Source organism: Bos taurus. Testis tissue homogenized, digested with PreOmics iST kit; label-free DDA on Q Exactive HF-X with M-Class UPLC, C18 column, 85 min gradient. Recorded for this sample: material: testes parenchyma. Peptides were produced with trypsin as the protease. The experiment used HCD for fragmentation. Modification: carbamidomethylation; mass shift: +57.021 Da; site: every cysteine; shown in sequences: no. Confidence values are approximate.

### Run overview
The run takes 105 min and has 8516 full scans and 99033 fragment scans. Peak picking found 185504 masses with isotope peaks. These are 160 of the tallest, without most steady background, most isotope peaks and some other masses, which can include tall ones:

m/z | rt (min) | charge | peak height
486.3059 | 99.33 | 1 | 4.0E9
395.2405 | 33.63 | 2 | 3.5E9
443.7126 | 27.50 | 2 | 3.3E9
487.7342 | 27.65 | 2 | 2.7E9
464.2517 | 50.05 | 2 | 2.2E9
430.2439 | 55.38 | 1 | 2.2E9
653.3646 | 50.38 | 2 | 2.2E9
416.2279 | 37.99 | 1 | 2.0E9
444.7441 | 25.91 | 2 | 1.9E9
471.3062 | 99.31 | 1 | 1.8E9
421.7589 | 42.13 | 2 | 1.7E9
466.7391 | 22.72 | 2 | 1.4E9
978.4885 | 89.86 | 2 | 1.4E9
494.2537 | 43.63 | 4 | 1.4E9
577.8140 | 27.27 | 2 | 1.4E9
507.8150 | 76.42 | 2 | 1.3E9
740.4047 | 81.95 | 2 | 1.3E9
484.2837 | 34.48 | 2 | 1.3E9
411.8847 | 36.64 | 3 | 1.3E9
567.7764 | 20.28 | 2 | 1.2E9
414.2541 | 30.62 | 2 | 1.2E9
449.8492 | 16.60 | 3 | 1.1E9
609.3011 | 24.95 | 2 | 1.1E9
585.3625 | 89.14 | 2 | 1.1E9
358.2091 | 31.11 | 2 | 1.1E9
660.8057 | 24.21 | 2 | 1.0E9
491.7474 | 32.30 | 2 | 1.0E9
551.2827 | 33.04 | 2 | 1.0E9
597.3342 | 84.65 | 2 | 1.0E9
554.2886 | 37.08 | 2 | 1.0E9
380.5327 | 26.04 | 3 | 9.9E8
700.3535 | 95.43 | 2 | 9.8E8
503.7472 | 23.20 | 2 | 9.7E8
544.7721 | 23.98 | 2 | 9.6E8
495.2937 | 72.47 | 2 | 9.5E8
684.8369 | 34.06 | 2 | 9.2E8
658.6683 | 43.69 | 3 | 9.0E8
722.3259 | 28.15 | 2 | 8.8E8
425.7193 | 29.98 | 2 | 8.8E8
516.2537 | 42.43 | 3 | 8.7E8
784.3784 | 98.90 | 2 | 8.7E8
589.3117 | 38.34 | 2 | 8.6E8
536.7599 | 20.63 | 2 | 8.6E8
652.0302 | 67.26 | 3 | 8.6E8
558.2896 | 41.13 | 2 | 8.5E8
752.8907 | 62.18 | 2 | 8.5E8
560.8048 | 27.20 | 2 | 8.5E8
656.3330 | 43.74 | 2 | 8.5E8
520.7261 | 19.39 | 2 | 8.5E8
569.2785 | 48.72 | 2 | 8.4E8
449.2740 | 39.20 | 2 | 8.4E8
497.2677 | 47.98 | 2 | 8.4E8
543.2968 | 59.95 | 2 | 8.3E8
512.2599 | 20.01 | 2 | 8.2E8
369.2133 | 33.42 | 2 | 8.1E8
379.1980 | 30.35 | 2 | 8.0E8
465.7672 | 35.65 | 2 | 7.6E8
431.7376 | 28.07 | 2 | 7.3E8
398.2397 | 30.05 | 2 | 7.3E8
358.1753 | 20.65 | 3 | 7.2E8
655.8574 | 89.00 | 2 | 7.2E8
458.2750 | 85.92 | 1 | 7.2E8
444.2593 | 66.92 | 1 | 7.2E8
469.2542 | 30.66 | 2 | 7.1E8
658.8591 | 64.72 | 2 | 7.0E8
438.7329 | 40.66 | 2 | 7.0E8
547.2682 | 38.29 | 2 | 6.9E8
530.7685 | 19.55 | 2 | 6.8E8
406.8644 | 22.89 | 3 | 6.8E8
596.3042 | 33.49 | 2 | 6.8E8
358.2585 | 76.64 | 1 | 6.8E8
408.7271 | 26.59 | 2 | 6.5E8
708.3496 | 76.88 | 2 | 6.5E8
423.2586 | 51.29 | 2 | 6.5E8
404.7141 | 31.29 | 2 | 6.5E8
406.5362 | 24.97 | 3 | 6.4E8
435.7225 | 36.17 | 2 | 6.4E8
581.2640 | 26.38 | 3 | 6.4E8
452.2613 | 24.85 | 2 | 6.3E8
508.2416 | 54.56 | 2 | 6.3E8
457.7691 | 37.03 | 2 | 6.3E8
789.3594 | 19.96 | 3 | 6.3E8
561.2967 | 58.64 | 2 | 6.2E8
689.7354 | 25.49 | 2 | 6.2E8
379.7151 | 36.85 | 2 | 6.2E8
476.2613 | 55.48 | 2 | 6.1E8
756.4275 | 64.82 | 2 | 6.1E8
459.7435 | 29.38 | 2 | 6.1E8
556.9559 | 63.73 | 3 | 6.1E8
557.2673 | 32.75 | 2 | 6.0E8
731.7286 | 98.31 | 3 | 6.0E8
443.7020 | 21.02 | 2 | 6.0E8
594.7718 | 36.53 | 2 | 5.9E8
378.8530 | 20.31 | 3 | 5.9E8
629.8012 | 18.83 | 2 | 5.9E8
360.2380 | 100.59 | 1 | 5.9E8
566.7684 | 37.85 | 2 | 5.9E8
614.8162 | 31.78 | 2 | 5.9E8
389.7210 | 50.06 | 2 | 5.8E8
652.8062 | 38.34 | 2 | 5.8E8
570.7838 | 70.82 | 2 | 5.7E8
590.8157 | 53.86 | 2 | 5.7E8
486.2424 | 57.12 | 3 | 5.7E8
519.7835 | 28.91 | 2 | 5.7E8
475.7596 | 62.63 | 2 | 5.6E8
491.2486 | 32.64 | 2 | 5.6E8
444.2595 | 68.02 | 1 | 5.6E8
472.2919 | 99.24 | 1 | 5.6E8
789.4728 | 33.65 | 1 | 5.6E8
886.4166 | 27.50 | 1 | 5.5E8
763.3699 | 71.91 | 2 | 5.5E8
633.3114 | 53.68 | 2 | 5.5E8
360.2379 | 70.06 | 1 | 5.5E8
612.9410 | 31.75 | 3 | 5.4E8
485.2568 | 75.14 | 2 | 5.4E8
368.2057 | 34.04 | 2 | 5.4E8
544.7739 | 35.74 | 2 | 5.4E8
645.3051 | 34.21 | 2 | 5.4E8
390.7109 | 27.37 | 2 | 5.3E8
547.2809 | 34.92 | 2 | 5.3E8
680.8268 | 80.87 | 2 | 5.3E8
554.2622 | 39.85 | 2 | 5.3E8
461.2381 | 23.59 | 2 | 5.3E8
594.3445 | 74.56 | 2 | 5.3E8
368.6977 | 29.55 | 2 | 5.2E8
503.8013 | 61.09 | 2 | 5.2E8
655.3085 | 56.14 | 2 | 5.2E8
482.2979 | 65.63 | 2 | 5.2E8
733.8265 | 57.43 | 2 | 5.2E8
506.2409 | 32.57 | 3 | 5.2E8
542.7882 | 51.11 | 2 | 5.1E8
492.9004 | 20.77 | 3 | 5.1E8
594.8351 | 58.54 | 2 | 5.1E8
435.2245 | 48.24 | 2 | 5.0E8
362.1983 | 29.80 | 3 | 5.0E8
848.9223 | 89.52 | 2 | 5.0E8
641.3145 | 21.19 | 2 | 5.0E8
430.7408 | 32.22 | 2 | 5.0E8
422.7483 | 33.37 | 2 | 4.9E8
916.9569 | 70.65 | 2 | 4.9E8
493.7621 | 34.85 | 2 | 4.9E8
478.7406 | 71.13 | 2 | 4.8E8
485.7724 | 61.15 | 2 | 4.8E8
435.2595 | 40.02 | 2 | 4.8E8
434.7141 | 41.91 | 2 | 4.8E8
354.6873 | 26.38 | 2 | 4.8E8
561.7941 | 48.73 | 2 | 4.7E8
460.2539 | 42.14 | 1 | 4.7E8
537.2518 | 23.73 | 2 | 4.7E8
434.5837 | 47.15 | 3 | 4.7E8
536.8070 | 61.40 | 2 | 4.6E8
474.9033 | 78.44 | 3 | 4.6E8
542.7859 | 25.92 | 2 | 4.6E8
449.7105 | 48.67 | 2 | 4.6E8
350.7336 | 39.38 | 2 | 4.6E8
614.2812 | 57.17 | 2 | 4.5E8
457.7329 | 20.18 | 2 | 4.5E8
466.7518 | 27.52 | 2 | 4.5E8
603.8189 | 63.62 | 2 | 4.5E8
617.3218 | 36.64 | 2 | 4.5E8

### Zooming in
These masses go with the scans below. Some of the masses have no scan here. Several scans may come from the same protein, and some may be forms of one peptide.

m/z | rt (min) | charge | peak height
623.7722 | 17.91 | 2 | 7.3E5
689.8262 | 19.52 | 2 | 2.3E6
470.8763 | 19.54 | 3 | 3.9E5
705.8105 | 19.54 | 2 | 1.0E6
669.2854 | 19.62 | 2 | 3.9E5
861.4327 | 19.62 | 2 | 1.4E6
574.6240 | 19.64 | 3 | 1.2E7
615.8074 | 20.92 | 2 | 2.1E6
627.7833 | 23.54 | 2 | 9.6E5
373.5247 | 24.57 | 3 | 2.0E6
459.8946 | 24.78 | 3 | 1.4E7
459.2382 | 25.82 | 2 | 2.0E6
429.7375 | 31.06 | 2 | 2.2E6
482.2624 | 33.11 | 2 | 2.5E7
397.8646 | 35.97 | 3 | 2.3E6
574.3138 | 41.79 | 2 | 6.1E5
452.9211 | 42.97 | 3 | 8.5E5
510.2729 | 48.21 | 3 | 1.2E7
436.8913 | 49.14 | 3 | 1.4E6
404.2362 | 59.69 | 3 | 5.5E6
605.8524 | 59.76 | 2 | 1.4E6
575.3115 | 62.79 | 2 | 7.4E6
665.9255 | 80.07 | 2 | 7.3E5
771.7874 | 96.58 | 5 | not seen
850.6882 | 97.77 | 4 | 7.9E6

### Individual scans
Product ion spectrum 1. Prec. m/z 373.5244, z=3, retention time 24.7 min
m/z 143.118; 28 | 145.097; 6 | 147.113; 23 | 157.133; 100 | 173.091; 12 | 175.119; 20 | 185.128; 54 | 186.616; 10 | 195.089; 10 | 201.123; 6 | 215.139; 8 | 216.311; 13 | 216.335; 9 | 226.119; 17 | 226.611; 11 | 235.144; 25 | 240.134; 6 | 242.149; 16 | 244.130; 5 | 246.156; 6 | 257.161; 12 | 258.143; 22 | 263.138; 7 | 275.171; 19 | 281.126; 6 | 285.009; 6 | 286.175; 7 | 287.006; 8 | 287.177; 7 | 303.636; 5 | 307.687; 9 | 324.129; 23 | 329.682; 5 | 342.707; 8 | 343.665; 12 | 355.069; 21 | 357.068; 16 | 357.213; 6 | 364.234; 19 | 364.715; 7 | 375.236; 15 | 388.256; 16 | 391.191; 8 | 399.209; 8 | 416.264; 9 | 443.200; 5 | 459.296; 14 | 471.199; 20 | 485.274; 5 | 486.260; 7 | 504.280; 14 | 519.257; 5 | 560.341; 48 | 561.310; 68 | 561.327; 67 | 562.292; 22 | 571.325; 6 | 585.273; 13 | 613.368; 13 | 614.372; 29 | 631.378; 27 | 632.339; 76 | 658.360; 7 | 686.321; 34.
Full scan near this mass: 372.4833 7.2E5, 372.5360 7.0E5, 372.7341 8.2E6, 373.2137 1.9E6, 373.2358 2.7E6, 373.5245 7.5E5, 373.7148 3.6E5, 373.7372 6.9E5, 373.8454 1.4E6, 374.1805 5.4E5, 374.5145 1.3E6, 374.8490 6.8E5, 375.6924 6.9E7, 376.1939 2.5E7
Fragment matches:
175.119  y1 +R
399.209  y3 +SH
585.273  y5 +GE
686.321  y6 +T
343.665  y6²⁺
143.118  a2
Candidates: {"GIYVTGESHR": "90%"}

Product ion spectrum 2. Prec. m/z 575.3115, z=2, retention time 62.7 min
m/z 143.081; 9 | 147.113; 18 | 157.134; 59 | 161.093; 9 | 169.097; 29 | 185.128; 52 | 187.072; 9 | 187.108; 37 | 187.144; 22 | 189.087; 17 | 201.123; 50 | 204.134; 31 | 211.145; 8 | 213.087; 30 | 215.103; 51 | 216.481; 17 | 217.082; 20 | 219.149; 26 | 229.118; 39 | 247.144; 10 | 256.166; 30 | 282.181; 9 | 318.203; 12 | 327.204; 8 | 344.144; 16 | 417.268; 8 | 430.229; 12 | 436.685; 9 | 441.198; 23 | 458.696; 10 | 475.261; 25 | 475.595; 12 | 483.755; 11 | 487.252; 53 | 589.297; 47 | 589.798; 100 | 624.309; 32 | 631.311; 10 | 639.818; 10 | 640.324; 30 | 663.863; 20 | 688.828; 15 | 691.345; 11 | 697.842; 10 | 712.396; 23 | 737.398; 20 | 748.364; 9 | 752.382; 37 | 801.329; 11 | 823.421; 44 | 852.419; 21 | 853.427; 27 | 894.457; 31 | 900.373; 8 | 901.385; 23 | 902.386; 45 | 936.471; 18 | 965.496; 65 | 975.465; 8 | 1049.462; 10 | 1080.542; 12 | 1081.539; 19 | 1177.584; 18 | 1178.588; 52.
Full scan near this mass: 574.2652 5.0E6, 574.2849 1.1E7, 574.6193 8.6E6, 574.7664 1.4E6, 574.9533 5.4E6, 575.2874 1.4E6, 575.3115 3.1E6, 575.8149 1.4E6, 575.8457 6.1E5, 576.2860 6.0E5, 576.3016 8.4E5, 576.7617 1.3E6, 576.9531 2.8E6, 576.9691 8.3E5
Fragment matches: no assignments
Candidates: no reliable match
Seems to contain ions of: VDIDTPDIDIHGPEGK, 3+, precursor 574.28. Ions: y1 147.113, y2 204.134, b2 215.103, y4 430.229, y5 487.252, y6 624.309, y7 737.398, y8 852.419, y11 1177.584

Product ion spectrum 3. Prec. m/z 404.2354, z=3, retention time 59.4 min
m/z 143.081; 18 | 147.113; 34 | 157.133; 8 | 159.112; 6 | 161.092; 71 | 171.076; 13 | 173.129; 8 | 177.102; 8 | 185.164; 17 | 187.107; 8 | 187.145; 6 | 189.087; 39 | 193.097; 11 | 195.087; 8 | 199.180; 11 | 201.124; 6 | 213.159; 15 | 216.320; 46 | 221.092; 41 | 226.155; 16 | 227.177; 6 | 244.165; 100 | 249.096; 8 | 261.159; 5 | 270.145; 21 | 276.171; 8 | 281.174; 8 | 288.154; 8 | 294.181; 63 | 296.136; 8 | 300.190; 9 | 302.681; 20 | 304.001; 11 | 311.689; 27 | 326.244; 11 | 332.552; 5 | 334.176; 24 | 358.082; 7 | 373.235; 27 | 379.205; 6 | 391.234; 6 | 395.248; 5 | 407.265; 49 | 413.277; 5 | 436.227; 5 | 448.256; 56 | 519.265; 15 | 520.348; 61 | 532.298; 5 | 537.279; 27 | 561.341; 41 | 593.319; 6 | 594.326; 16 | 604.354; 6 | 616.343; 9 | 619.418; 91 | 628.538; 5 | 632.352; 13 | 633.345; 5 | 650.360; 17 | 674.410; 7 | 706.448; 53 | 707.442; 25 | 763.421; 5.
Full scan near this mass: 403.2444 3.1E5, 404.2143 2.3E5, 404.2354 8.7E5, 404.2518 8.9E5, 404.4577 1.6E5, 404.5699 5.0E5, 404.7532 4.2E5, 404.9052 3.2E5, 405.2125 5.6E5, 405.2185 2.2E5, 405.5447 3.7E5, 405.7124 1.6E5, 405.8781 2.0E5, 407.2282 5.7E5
Fragment matches:
147.113  y1 +K
244.165  y2 +P
391.234  y3 +F
448.256  y4 +G
561.341  y5 +L
281.174  y5²⁺
379.205  b3 +LQH
436.227  b4 +G
537.279  b5 +T
650.360  b6 +I
226.155  y2-H2O
519.265  b5-H2O
632.352  b6-H2O
633.345  b6-NH3
296.136  int HGT
Candidates: {"LQHGTILGFPK": "99%"}

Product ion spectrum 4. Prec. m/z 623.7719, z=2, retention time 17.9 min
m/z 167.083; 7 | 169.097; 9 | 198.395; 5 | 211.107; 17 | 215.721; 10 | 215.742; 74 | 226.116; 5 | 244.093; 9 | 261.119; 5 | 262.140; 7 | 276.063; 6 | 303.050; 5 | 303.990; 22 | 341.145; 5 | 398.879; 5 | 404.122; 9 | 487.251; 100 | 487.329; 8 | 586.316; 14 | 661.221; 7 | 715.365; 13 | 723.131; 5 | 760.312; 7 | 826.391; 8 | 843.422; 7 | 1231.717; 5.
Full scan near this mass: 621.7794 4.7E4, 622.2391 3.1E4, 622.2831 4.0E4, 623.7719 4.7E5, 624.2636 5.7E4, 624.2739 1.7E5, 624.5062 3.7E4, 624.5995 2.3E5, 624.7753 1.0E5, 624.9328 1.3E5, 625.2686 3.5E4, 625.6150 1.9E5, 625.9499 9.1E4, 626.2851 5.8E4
Fragment matches:
262.140  y2 +DK
487.251  y4 +PQ
586.316  y5 +V
715.365  y6 +E
843.422  y7 +Q
244.093  b3 +GAD
404.122  b4 +C
661.221  b6 +QE
826.391  y7-NH3
226.116  int PQ
276.063  int DC
341.145  int PQD
Candidates: {"GADCQEVPQDK": "99%"}

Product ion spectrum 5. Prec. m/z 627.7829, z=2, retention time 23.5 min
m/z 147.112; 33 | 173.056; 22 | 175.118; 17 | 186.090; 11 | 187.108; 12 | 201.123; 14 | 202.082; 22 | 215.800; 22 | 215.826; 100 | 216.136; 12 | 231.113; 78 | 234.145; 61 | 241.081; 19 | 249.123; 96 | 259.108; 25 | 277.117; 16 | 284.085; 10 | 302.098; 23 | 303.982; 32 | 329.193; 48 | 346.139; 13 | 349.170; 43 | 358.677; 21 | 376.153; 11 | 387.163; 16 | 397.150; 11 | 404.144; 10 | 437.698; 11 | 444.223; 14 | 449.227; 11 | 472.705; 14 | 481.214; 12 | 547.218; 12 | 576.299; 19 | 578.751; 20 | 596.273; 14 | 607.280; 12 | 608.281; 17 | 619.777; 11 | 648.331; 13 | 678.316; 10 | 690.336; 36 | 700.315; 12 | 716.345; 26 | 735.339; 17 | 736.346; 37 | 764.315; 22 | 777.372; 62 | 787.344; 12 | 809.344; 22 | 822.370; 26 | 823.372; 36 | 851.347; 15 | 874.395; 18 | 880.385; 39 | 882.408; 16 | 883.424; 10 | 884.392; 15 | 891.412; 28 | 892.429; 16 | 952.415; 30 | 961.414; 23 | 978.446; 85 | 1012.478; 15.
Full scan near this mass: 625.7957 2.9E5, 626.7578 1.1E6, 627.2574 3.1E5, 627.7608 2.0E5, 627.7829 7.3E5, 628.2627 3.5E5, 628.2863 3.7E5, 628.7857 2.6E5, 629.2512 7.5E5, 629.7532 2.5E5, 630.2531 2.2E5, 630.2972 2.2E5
Fragment matches:
147.112  y1 +K
234.145  y2 +S
349.170  y3 +D
576.299  y5 +NL
690.336  y6 +N
777.372  y7 +S
891.412  y8 +N
978.446  y9 +S
277.117  b2 +EF
216.136  y2-H2O
874.395  y8-NH3
437.698  y8-NH3²⁺
961.414  y9-NH3
481.214  y9-NH3²⁺
259.108  b2-H2O
346.139  b3-H2O
547.218  b5-H2O
249.123  a2
Candidates: {"EFSNSNNLDSK": "99%"}
Probable co-eluting peptide: DGEESGAYDGPR, 2+, precursor 626.76. Ions: b2 173.056, y1 175.118, b3 302.098, y3 329.193, y4 444.223, y5 607.280, y6 678.316, y7 735.339, y8 822.370

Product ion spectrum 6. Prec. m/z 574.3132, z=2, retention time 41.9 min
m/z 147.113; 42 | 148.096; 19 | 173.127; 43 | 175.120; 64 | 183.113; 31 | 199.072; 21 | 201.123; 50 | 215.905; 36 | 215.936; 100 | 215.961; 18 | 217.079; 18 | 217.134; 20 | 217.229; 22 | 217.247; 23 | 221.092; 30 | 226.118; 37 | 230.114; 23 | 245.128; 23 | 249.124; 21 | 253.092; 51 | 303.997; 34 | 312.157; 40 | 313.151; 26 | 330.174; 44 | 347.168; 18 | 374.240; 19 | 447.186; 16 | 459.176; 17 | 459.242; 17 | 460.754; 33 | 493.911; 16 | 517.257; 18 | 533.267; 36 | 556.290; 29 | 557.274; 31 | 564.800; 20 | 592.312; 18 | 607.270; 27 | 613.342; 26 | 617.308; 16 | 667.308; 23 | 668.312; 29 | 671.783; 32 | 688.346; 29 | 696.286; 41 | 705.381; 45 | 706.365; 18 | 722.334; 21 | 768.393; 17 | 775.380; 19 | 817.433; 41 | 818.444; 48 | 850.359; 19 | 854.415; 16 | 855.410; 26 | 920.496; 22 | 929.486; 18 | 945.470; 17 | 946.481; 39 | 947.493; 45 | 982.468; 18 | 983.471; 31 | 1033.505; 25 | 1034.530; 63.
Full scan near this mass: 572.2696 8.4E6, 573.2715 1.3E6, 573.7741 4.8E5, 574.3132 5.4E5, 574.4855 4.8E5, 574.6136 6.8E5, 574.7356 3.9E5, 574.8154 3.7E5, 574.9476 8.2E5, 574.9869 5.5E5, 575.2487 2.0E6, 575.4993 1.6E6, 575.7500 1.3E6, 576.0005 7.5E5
Fragment matches:
147.113  y1 +K
374.240  y3 +IN
705.381  y6 +TTE
947.493  y8 +EL
1034.530  y9 +S
201.123  b2 +IS
688.346  y6-NH3
929.486  y8-H2O
183.113  b2-H2O
312.157  b3-H2O
173.127  a2
Candidates: {"ISELTTEINK": "99%"}

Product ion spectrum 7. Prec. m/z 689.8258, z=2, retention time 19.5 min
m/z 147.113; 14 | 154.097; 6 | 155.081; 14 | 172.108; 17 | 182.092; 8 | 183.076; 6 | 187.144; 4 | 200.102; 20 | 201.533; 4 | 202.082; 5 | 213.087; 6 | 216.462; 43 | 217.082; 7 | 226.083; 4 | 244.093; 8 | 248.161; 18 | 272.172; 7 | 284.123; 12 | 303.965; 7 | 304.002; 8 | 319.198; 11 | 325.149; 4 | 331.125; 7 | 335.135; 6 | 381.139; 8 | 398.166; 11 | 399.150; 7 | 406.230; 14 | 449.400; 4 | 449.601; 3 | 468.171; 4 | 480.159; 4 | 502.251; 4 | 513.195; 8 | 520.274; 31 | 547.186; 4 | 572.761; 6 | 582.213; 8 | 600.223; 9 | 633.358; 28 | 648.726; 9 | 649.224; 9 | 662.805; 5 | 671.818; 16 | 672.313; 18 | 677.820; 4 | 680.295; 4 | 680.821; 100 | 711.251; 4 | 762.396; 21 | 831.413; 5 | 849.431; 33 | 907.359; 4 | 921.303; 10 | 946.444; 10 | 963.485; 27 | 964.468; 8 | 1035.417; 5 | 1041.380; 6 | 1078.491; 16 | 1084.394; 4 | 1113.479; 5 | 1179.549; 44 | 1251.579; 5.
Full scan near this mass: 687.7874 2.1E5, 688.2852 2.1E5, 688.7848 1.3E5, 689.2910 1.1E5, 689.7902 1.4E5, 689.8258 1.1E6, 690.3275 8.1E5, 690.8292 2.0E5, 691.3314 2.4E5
Fragment matches:
147.113  y1 +K
248.161  y2 +T
319.198  y3 +A
406.230  y4 +S
520.274  y5 +N
633.358  y6 +I
762.396  y7 +E
849.431  y8 +S
963.485  y9 +N
1078.491  y10 +D
1179.549  y11 +T
200.102  b2 +QA
831.413  y8-H2O
946.444  y9-NH3
182.092  b2-H2O
183.076  b2-NH3
284.123  b3-NH3
398.166  b4-H2O
399.150  b4-NH3
513.195  b5-NH3
600.223  b6-NH3
1113.479  b11-H2O
172.108  a2
680.821  precursor-H2O²⁺
202.082  int NS
217.082  int TD
331.125  int TDN
Candidates: {"QATDNSEINSATK": "99%"}

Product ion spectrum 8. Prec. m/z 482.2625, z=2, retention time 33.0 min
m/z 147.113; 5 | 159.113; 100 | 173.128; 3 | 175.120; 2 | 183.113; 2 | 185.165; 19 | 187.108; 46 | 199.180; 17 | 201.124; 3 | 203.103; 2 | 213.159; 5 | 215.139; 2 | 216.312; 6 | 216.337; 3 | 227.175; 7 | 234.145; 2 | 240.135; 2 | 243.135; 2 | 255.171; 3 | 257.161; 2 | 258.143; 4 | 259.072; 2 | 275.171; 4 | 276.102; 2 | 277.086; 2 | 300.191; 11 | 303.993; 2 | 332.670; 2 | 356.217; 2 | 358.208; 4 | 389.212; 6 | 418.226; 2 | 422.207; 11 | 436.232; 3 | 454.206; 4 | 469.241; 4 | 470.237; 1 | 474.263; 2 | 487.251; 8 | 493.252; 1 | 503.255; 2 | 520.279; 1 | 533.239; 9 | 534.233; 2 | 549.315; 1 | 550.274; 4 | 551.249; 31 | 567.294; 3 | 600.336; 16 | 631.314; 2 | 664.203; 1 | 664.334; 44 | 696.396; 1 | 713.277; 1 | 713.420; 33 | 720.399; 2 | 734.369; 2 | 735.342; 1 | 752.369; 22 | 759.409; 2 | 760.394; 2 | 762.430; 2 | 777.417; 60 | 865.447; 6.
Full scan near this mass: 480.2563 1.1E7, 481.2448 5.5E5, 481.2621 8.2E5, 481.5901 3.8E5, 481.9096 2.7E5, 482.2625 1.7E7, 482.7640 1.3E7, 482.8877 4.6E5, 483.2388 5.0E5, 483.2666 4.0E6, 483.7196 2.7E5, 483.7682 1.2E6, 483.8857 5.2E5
Fragment matches:
147.113  y1 +K
275.171  y2 +Q
422.207  y3 +M[Oxidation]
551.249  y4 +E
664.334  y5 +L
332.670  y5²⁺
777.417  y6 +L
389.212  y6²⁺
187.108  b2 +SV
300.191  b3 +L
257.161  y2-H2O
258.143  y2-NH3
358.208  y3-CH4SO
487.251  y4-CH4SO
533.239  y4-H2O
600.336  y5-CH4SO
713.420  y6-CH4SO
759.409  y6-H2O
760.394  y6-NH3
159.113  a2
185.165  int VL-CO
199.180  int LL-CO
213.159  int VL
215.139  int LE-CO
227.175  int LL
243.135  int LE
259.072  int EM[Oxidation]-H2O
276.102  int M[Oxidation]Q
277.086  int EM[Oxidation]
356.217  int LLE
503.255  int LLEM[Oxidation]
Candidates: {"SVLLEM[Oxidation]QK": "99%"}

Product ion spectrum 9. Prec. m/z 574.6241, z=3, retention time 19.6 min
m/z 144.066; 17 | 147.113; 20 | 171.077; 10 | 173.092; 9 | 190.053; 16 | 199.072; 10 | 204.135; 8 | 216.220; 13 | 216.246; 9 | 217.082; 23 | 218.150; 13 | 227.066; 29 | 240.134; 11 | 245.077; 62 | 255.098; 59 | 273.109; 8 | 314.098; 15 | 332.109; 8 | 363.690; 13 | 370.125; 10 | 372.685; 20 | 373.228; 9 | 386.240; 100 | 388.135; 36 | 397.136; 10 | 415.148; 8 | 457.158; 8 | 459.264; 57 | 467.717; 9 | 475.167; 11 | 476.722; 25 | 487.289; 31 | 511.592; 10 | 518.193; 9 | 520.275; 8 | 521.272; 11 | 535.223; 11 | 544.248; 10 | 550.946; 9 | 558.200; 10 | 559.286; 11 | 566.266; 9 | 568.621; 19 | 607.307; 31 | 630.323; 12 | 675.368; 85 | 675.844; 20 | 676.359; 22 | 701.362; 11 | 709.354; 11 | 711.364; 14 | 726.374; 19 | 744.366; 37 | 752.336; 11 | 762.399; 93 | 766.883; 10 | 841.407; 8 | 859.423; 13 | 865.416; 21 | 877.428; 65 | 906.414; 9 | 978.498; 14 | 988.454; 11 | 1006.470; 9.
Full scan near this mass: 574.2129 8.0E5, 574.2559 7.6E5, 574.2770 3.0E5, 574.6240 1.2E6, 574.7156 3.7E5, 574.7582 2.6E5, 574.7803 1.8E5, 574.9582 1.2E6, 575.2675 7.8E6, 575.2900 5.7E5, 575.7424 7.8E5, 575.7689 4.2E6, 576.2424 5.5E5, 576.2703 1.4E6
Fragment matches:
147.113  y1 +K
204.135  y2 +G
520.275  y6
607.307  y7 +S
744.366  y8 +H
372.685  y8²⁺
675.844  y13²⁺
711.364  y14²⁺ +A
550.946  y16³⁺ +TQ
173.092  b2 +AT
752.336  b7
865.416  b8 +I
978.498  b9 +I
709.354  b14²⁺
766.883  y15-NH3²⁺
568.621  precursor-H2O³⁺
Candidates: {"ATQAHENIIHSSGATGK": "99%"}

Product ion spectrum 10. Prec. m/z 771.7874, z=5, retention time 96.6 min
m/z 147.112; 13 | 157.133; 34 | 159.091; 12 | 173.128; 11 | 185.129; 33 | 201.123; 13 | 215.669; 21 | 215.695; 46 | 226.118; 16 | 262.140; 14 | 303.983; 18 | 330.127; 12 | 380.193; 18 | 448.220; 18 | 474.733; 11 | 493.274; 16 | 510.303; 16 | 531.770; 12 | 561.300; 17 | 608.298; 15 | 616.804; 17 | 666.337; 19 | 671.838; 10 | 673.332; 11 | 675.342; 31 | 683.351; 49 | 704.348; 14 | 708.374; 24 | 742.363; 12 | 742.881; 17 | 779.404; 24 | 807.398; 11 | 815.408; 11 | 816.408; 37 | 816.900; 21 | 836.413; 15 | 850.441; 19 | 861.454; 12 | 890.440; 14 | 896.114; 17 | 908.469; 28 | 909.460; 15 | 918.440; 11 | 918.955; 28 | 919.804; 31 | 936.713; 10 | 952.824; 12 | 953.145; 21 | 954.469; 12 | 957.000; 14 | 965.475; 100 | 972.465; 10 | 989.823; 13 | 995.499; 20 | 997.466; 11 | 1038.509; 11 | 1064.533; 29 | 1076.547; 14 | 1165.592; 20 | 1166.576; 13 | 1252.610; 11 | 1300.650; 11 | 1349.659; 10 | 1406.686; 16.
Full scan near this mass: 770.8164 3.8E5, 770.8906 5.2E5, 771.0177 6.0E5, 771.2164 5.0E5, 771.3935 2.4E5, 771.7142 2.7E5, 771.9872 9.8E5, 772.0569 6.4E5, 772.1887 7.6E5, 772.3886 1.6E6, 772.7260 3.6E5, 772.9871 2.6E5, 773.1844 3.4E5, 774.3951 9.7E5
Fragment matches: no assignments
Candidates: no confident match

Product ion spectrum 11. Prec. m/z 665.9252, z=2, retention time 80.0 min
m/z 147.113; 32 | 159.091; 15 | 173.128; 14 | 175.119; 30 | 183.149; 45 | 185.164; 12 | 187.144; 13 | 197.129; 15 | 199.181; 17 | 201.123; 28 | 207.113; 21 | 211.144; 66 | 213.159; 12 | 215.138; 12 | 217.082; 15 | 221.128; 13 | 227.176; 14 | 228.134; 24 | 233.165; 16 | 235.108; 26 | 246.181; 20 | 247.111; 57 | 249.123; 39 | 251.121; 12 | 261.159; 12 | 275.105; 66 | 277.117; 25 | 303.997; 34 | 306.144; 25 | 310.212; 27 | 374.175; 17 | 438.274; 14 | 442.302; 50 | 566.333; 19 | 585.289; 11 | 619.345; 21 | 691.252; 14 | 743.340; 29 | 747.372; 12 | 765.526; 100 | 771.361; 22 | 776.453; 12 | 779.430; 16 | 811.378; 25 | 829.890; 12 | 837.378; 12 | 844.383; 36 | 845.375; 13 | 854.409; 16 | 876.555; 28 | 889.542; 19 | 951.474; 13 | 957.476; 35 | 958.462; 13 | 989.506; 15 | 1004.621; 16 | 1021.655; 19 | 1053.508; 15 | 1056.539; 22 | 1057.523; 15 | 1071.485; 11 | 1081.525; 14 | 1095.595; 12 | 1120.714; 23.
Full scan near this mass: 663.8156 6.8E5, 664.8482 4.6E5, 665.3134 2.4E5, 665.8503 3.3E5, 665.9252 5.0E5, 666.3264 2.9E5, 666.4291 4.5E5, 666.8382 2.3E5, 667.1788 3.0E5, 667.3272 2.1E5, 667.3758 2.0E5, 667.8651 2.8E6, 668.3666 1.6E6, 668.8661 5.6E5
Fragment matches:
147.113  y1 +K
246.181  y2 +V
442.302  y4 +PV
765.526  y7 +PIL
1021.655  y9 +QQ
1120.714  y10 +V
211.144  b2 +PL
310.212  b3 +V
438.274  b4 +Q
566.333  b5 +Q
776.453  b7 +PI
889.542  b8 +L
876.555  y8-NH3
1004.621  y9-NH3
183.149  a2
Candidates: {"PLVQQPILPVVK": "99%"}

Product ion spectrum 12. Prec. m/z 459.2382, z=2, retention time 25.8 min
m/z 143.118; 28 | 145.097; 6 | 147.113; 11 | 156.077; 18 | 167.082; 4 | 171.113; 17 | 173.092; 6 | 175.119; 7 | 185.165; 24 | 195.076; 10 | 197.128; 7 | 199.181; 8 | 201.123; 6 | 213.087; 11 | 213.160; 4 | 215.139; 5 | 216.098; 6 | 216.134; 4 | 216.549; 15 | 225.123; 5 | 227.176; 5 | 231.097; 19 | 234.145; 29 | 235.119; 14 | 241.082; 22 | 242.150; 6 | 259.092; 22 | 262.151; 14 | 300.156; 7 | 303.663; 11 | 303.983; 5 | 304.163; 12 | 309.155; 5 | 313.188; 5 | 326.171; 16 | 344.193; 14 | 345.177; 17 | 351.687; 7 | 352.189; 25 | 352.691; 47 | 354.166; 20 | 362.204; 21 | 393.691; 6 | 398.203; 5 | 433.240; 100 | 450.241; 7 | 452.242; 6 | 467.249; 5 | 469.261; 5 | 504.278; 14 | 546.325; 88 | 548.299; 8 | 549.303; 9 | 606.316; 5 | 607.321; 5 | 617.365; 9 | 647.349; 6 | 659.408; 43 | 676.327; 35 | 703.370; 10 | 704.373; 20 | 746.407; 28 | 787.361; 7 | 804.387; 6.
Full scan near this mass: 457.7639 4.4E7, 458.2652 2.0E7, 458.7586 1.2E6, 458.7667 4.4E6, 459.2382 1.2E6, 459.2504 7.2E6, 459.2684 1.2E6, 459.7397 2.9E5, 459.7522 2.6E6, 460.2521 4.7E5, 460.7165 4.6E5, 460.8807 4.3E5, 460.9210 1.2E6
Fragment matches:
175.119  y1 +R
504.278  y4 +LTD
676.327  y6 +GD
804.387  y7 +Q
242.150  b2 +IQ
787.361  y7-NH3
393.691  y7-H2O²⁺
225.123  b2-NH3
Candidates: {"IQGDLTDR": "60%"}
Probable co-eluting peptide: AVELAANTK, 2+, precursor 458.76. Ions: y1 147.113, b2 171.113, b3 300.156, y3 362.204, y4 433.240, y6 617.365, y7 746.407

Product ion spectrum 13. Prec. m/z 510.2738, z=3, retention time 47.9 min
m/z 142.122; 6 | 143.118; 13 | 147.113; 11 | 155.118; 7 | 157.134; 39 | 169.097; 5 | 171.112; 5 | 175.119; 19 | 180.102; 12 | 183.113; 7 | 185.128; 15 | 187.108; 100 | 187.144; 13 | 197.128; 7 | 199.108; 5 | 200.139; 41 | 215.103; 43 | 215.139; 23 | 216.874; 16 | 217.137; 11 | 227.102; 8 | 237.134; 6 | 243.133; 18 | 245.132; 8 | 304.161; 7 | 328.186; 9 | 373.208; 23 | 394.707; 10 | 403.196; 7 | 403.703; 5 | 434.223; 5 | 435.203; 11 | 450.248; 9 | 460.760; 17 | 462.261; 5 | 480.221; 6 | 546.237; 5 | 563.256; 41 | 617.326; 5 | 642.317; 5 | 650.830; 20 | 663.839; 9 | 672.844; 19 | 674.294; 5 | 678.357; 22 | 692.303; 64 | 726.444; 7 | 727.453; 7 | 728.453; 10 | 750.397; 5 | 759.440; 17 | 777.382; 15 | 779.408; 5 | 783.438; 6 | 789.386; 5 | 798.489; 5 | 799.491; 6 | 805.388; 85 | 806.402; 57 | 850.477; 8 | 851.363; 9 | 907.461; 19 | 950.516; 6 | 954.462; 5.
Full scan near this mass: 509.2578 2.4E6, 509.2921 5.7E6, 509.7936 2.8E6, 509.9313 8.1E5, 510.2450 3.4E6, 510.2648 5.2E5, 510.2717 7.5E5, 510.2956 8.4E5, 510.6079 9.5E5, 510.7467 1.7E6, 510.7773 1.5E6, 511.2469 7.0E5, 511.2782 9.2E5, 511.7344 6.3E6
Fragment matches: no assignments
Candidates: unidentified

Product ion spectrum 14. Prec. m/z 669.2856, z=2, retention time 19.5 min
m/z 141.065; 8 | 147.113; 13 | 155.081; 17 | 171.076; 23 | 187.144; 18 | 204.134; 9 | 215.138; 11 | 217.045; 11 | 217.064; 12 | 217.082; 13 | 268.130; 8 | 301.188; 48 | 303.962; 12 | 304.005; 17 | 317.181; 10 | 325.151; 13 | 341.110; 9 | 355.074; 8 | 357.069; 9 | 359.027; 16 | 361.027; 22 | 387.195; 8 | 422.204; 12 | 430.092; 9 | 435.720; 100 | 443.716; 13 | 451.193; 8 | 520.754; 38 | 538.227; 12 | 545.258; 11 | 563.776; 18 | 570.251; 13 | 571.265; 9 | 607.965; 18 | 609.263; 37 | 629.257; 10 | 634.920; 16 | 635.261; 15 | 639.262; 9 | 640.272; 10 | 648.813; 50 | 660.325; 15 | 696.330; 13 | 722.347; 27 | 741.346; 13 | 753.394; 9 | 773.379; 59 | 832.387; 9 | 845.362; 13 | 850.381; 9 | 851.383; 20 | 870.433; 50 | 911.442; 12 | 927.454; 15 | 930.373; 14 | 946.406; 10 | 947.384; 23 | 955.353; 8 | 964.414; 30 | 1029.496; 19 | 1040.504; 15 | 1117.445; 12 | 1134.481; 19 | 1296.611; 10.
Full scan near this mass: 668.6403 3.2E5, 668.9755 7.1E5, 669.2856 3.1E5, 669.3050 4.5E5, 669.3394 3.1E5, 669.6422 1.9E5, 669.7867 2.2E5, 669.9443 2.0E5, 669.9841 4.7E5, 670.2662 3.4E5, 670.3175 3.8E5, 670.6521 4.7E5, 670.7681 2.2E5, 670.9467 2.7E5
Fragment matches:
451.193  y3 +M[Oxidation]ER
538.227  y4 +S
609.263  y5 +A
722.347  y6 +I
851.383  y7 +E
387.195  y3-CH4SO
1029.496  y9-CH4SO
341.110  b3-H2O
217.082  a2
Candidates: {"EDNQEIASM[Oxidation]ER": "90%"}

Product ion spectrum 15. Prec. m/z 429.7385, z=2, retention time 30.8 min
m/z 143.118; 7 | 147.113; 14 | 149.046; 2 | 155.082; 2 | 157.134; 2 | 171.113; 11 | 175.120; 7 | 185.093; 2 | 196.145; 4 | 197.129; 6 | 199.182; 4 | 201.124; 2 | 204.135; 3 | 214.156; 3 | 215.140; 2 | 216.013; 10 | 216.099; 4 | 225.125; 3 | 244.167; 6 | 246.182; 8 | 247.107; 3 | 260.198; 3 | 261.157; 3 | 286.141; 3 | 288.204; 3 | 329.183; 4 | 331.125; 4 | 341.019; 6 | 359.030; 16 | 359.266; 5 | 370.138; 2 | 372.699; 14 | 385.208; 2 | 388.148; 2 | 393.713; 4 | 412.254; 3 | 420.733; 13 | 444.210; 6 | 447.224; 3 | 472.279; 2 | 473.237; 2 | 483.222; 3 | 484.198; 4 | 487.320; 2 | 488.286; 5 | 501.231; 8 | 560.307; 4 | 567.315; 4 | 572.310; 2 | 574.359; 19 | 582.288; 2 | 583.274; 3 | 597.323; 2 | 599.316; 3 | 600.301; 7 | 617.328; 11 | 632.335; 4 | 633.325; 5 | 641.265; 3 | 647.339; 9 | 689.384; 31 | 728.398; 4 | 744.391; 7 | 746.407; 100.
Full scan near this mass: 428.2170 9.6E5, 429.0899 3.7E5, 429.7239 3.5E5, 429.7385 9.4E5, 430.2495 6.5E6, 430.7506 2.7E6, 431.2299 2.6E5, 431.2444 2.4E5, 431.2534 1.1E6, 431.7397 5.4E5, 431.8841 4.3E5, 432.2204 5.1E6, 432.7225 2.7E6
Fragment matches: no assignments
Candidates: no confident match

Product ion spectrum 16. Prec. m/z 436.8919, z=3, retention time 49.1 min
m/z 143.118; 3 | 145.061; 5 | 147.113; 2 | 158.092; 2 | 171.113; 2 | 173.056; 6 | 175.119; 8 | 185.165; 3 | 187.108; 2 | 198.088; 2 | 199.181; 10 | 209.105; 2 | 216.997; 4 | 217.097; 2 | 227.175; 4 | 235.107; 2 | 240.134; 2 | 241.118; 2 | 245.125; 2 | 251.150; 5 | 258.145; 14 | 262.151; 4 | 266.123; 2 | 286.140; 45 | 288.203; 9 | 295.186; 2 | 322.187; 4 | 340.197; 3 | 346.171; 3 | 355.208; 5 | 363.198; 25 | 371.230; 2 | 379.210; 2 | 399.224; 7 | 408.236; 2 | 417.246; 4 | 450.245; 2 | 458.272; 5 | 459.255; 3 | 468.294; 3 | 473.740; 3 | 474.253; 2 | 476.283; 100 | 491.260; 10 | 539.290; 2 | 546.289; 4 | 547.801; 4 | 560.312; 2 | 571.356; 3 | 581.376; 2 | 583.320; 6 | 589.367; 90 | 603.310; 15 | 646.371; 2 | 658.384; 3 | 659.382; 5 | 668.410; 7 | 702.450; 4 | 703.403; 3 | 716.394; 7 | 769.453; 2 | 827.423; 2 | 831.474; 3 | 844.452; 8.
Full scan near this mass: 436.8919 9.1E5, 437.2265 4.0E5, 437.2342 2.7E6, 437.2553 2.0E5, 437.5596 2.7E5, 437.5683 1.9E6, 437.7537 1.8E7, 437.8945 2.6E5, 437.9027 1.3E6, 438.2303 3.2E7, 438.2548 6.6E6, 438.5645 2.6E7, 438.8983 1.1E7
Fragment matches:
147.113  y1 +K
355.208  y3 +HA
468.294  y4 +I
581.376  y5 +L
668.410  y6 +S
831.474  y7 +Y
235.107  a2
Candidates: {"FDNTYSLIHAK": "90%"}

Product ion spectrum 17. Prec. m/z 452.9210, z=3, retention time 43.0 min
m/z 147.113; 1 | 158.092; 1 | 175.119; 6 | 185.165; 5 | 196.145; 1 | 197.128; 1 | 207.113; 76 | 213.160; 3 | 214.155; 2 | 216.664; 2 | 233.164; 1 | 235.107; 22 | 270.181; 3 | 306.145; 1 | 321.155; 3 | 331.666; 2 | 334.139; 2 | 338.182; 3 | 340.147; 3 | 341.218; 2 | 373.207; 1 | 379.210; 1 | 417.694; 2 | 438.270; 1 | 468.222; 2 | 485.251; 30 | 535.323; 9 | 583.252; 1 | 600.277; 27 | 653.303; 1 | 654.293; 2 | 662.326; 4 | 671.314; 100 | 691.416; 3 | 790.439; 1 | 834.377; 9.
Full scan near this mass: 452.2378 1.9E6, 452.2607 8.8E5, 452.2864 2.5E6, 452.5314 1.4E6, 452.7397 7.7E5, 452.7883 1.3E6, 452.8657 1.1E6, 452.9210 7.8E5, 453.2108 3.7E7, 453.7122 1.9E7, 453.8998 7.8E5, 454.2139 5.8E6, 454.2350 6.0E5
Fragment matches: no assignments
Candidates: none found
Seems to contain ions of: AYADFYR, 2+, precursor 453.21. Ions: y1 175.119, b2 235.107, b3 306.145, y2 338.182, y3 485.251, y4 600.277, y5 671.314, y6 834.377

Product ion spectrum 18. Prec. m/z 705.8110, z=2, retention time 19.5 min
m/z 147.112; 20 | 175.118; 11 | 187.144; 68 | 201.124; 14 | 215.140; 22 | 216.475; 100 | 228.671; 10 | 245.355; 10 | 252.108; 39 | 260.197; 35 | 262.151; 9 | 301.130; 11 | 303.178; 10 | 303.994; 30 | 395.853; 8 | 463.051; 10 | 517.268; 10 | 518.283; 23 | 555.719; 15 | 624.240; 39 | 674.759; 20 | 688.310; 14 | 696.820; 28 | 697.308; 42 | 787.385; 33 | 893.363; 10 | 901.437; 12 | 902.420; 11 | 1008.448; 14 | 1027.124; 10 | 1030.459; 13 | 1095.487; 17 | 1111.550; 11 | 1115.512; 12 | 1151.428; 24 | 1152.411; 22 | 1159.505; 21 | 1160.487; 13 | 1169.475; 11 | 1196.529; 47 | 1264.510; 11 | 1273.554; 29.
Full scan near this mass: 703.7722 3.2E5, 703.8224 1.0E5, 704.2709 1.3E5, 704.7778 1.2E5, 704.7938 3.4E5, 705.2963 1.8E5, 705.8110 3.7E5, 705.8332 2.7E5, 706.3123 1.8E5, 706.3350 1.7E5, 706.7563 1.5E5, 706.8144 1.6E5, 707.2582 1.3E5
Fragment matches:
147.112  y1 +K
260.197  y2 +I
518.283  y4 +EE
787.385  y7 +PGD
901.437  y8 +N
1030.459  y9 +E
1159.505  y10 +E
1273.554  y11 +N
252.108  b2 +HN
624.240  b5 +EEN
1151.428  b10
1264.510  b11 +I
697.308  precursor-NH3²⁺
Candidates: {"HNEENPGDEEIK": "99%"}

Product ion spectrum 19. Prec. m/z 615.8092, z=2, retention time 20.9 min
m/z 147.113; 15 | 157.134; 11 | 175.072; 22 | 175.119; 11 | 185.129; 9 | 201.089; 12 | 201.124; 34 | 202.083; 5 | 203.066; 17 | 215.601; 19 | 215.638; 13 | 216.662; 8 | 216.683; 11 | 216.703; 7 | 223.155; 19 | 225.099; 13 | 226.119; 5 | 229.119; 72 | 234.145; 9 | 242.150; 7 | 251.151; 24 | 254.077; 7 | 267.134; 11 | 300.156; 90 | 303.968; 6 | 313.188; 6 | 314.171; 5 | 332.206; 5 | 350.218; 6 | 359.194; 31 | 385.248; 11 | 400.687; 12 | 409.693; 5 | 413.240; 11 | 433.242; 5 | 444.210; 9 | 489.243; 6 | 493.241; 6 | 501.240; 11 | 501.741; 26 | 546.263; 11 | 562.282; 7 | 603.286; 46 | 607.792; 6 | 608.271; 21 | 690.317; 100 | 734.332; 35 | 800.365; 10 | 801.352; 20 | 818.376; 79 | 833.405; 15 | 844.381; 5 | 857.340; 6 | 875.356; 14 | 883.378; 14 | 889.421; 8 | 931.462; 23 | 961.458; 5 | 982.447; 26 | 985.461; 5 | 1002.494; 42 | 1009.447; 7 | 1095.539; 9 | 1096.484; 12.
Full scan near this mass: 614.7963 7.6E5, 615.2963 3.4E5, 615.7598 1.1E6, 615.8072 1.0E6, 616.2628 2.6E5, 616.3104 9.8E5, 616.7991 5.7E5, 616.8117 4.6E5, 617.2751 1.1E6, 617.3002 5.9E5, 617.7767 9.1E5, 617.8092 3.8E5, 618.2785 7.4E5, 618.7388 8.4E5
Fragment matches:
175.119  y1 +R
489.243  y4 +GQE
546.263  y5 +G
603.286  y6 +G
690.317  y7 +S
818.376  y8 +Q
409.693  y8²⁺
931.462  y9 +L
1002.494  y10 +A
229.119  b2 +VE
300.156  b3 +A
413.240  b4 +L
800.365  y8-H2O
801.352  y8-NH3
400.687  y8-H2O²⁺
493.241  y10-NH3²⁺
201.124  a2
385.248  a4
157.134  int AL-CO
185.129  int AL
201.089  int EA
202.083  int SGG
242.150  int LQ
313.188  int ALQ
314.171  int EAL
Candidates: {"VEALQSGGGQER": "99%"}
Probable co-eluting peptide: HLVYESDQNK, 2+, precursor 616.80. Ions: y1 147.113, b2 251.151, b3 350.218, b7 844.381, y7 883.378, y8 982.447, y9 1095.539

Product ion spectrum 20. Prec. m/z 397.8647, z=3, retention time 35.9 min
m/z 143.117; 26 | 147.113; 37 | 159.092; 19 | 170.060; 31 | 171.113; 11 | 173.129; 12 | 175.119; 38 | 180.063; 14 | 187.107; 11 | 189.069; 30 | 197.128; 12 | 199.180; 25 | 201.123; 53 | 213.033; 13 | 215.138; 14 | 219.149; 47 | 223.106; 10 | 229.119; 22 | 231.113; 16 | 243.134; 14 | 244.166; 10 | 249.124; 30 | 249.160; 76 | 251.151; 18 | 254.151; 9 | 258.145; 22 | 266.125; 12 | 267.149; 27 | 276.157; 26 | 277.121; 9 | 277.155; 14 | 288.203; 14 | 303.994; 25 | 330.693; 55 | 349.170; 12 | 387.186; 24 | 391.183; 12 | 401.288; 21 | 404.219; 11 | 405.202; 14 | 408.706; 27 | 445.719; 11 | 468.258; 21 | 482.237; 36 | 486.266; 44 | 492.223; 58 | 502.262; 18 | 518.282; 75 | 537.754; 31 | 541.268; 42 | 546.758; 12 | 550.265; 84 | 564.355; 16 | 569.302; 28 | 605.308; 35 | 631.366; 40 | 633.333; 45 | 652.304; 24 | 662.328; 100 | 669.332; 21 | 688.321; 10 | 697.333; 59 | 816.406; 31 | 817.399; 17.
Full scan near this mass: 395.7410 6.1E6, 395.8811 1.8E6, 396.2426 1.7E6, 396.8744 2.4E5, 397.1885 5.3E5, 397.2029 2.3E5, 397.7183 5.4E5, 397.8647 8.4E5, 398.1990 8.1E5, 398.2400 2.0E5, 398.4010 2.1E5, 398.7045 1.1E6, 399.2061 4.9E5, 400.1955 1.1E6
Fragment matches:
147.113  y1 +K
276.157  y2 +E
404.219  y3 +Q
541.268  y4 +H
669.332  y5 +Q
816.406  y6 +F
408.706  y6²⁺
482.237  y7²⁺ +F
546.758  y8²⁺ +E
229.119  b2 +VE
258.145  y2-H2O
387.186  y3-NH3
652.304  y5-NH3
537.754  y8-H2O²⁺
201.123  a2
Candidates: {"VEFFQHQEK": "99%"}

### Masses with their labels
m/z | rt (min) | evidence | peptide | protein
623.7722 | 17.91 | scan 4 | GADCQEVPQDK | ATRX
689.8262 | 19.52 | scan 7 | QATDNSEINSATK | ATRX
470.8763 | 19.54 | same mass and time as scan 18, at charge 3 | HNEENPGDEEIK | ATRX
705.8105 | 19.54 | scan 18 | HNEENPGDEEIK | ATRX
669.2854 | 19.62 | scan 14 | EDNQEIASM[Oxidation]ER | IFT74
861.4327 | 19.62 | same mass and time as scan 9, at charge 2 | ATQAHENIIHSSGATGK | CRYZ
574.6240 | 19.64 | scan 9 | ATQAHENIIHSSGATGK | CRYZ
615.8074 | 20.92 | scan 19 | VEALQSGGGQER | NFS1
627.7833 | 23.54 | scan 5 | EFSNSNNLDSK | ZEB2
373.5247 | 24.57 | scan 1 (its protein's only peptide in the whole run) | GIYVTGESHR | CD46 (rests on one peptide)
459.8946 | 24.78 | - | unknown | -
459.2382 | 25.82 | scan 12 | IQGDLTDR (uncertain) | -
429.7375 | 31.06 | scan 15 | unknown | -
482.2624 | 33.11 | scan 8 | SVLLEM[Oxidation]QK | PSAT1
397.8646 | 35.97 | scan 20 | VEFFQHQEK | RBM26
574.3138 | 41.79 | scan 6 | ISELTTEINK | IFT74
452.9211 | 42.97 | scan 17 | unknown | -
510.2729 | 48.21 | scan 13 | unknown | -
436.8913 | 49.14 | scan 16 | FDNTYSLIHAK | SEC14L4
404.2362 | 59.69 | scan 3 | LQHGTILGFPK | GLUD1
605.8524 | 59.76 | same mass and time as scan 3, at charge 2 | LQHGTILGFPK | GLUD1
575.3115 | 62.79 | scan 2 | unknown | -
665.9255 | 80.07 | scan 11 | PLVQQPILPVVK | RBM26
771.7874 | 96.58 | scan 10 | unknown | -
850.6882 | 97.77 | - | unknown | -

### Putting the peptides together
- Scans 4, 7 and 18: 3 peptides of Transcriptional regulator ATRX (ATRX, A0AAA9TT27). These scans cover residues 429-441, 653-663 and 1353-1364 of its 2532 residues.
- Scans 6 and 14: 2 peptides of Intraflagellar transport 74 (IFT74, A0AAA9TKX2). These scans cover residues 105-114 and 314-324 of its 660 residues.
- Scans 11 and 20: 2 peptides of RNA-binding protein 26 (RBM26, A0A3Q1MNU7). These scans cover residues 95-103 and 632-643 of its 1017 residues.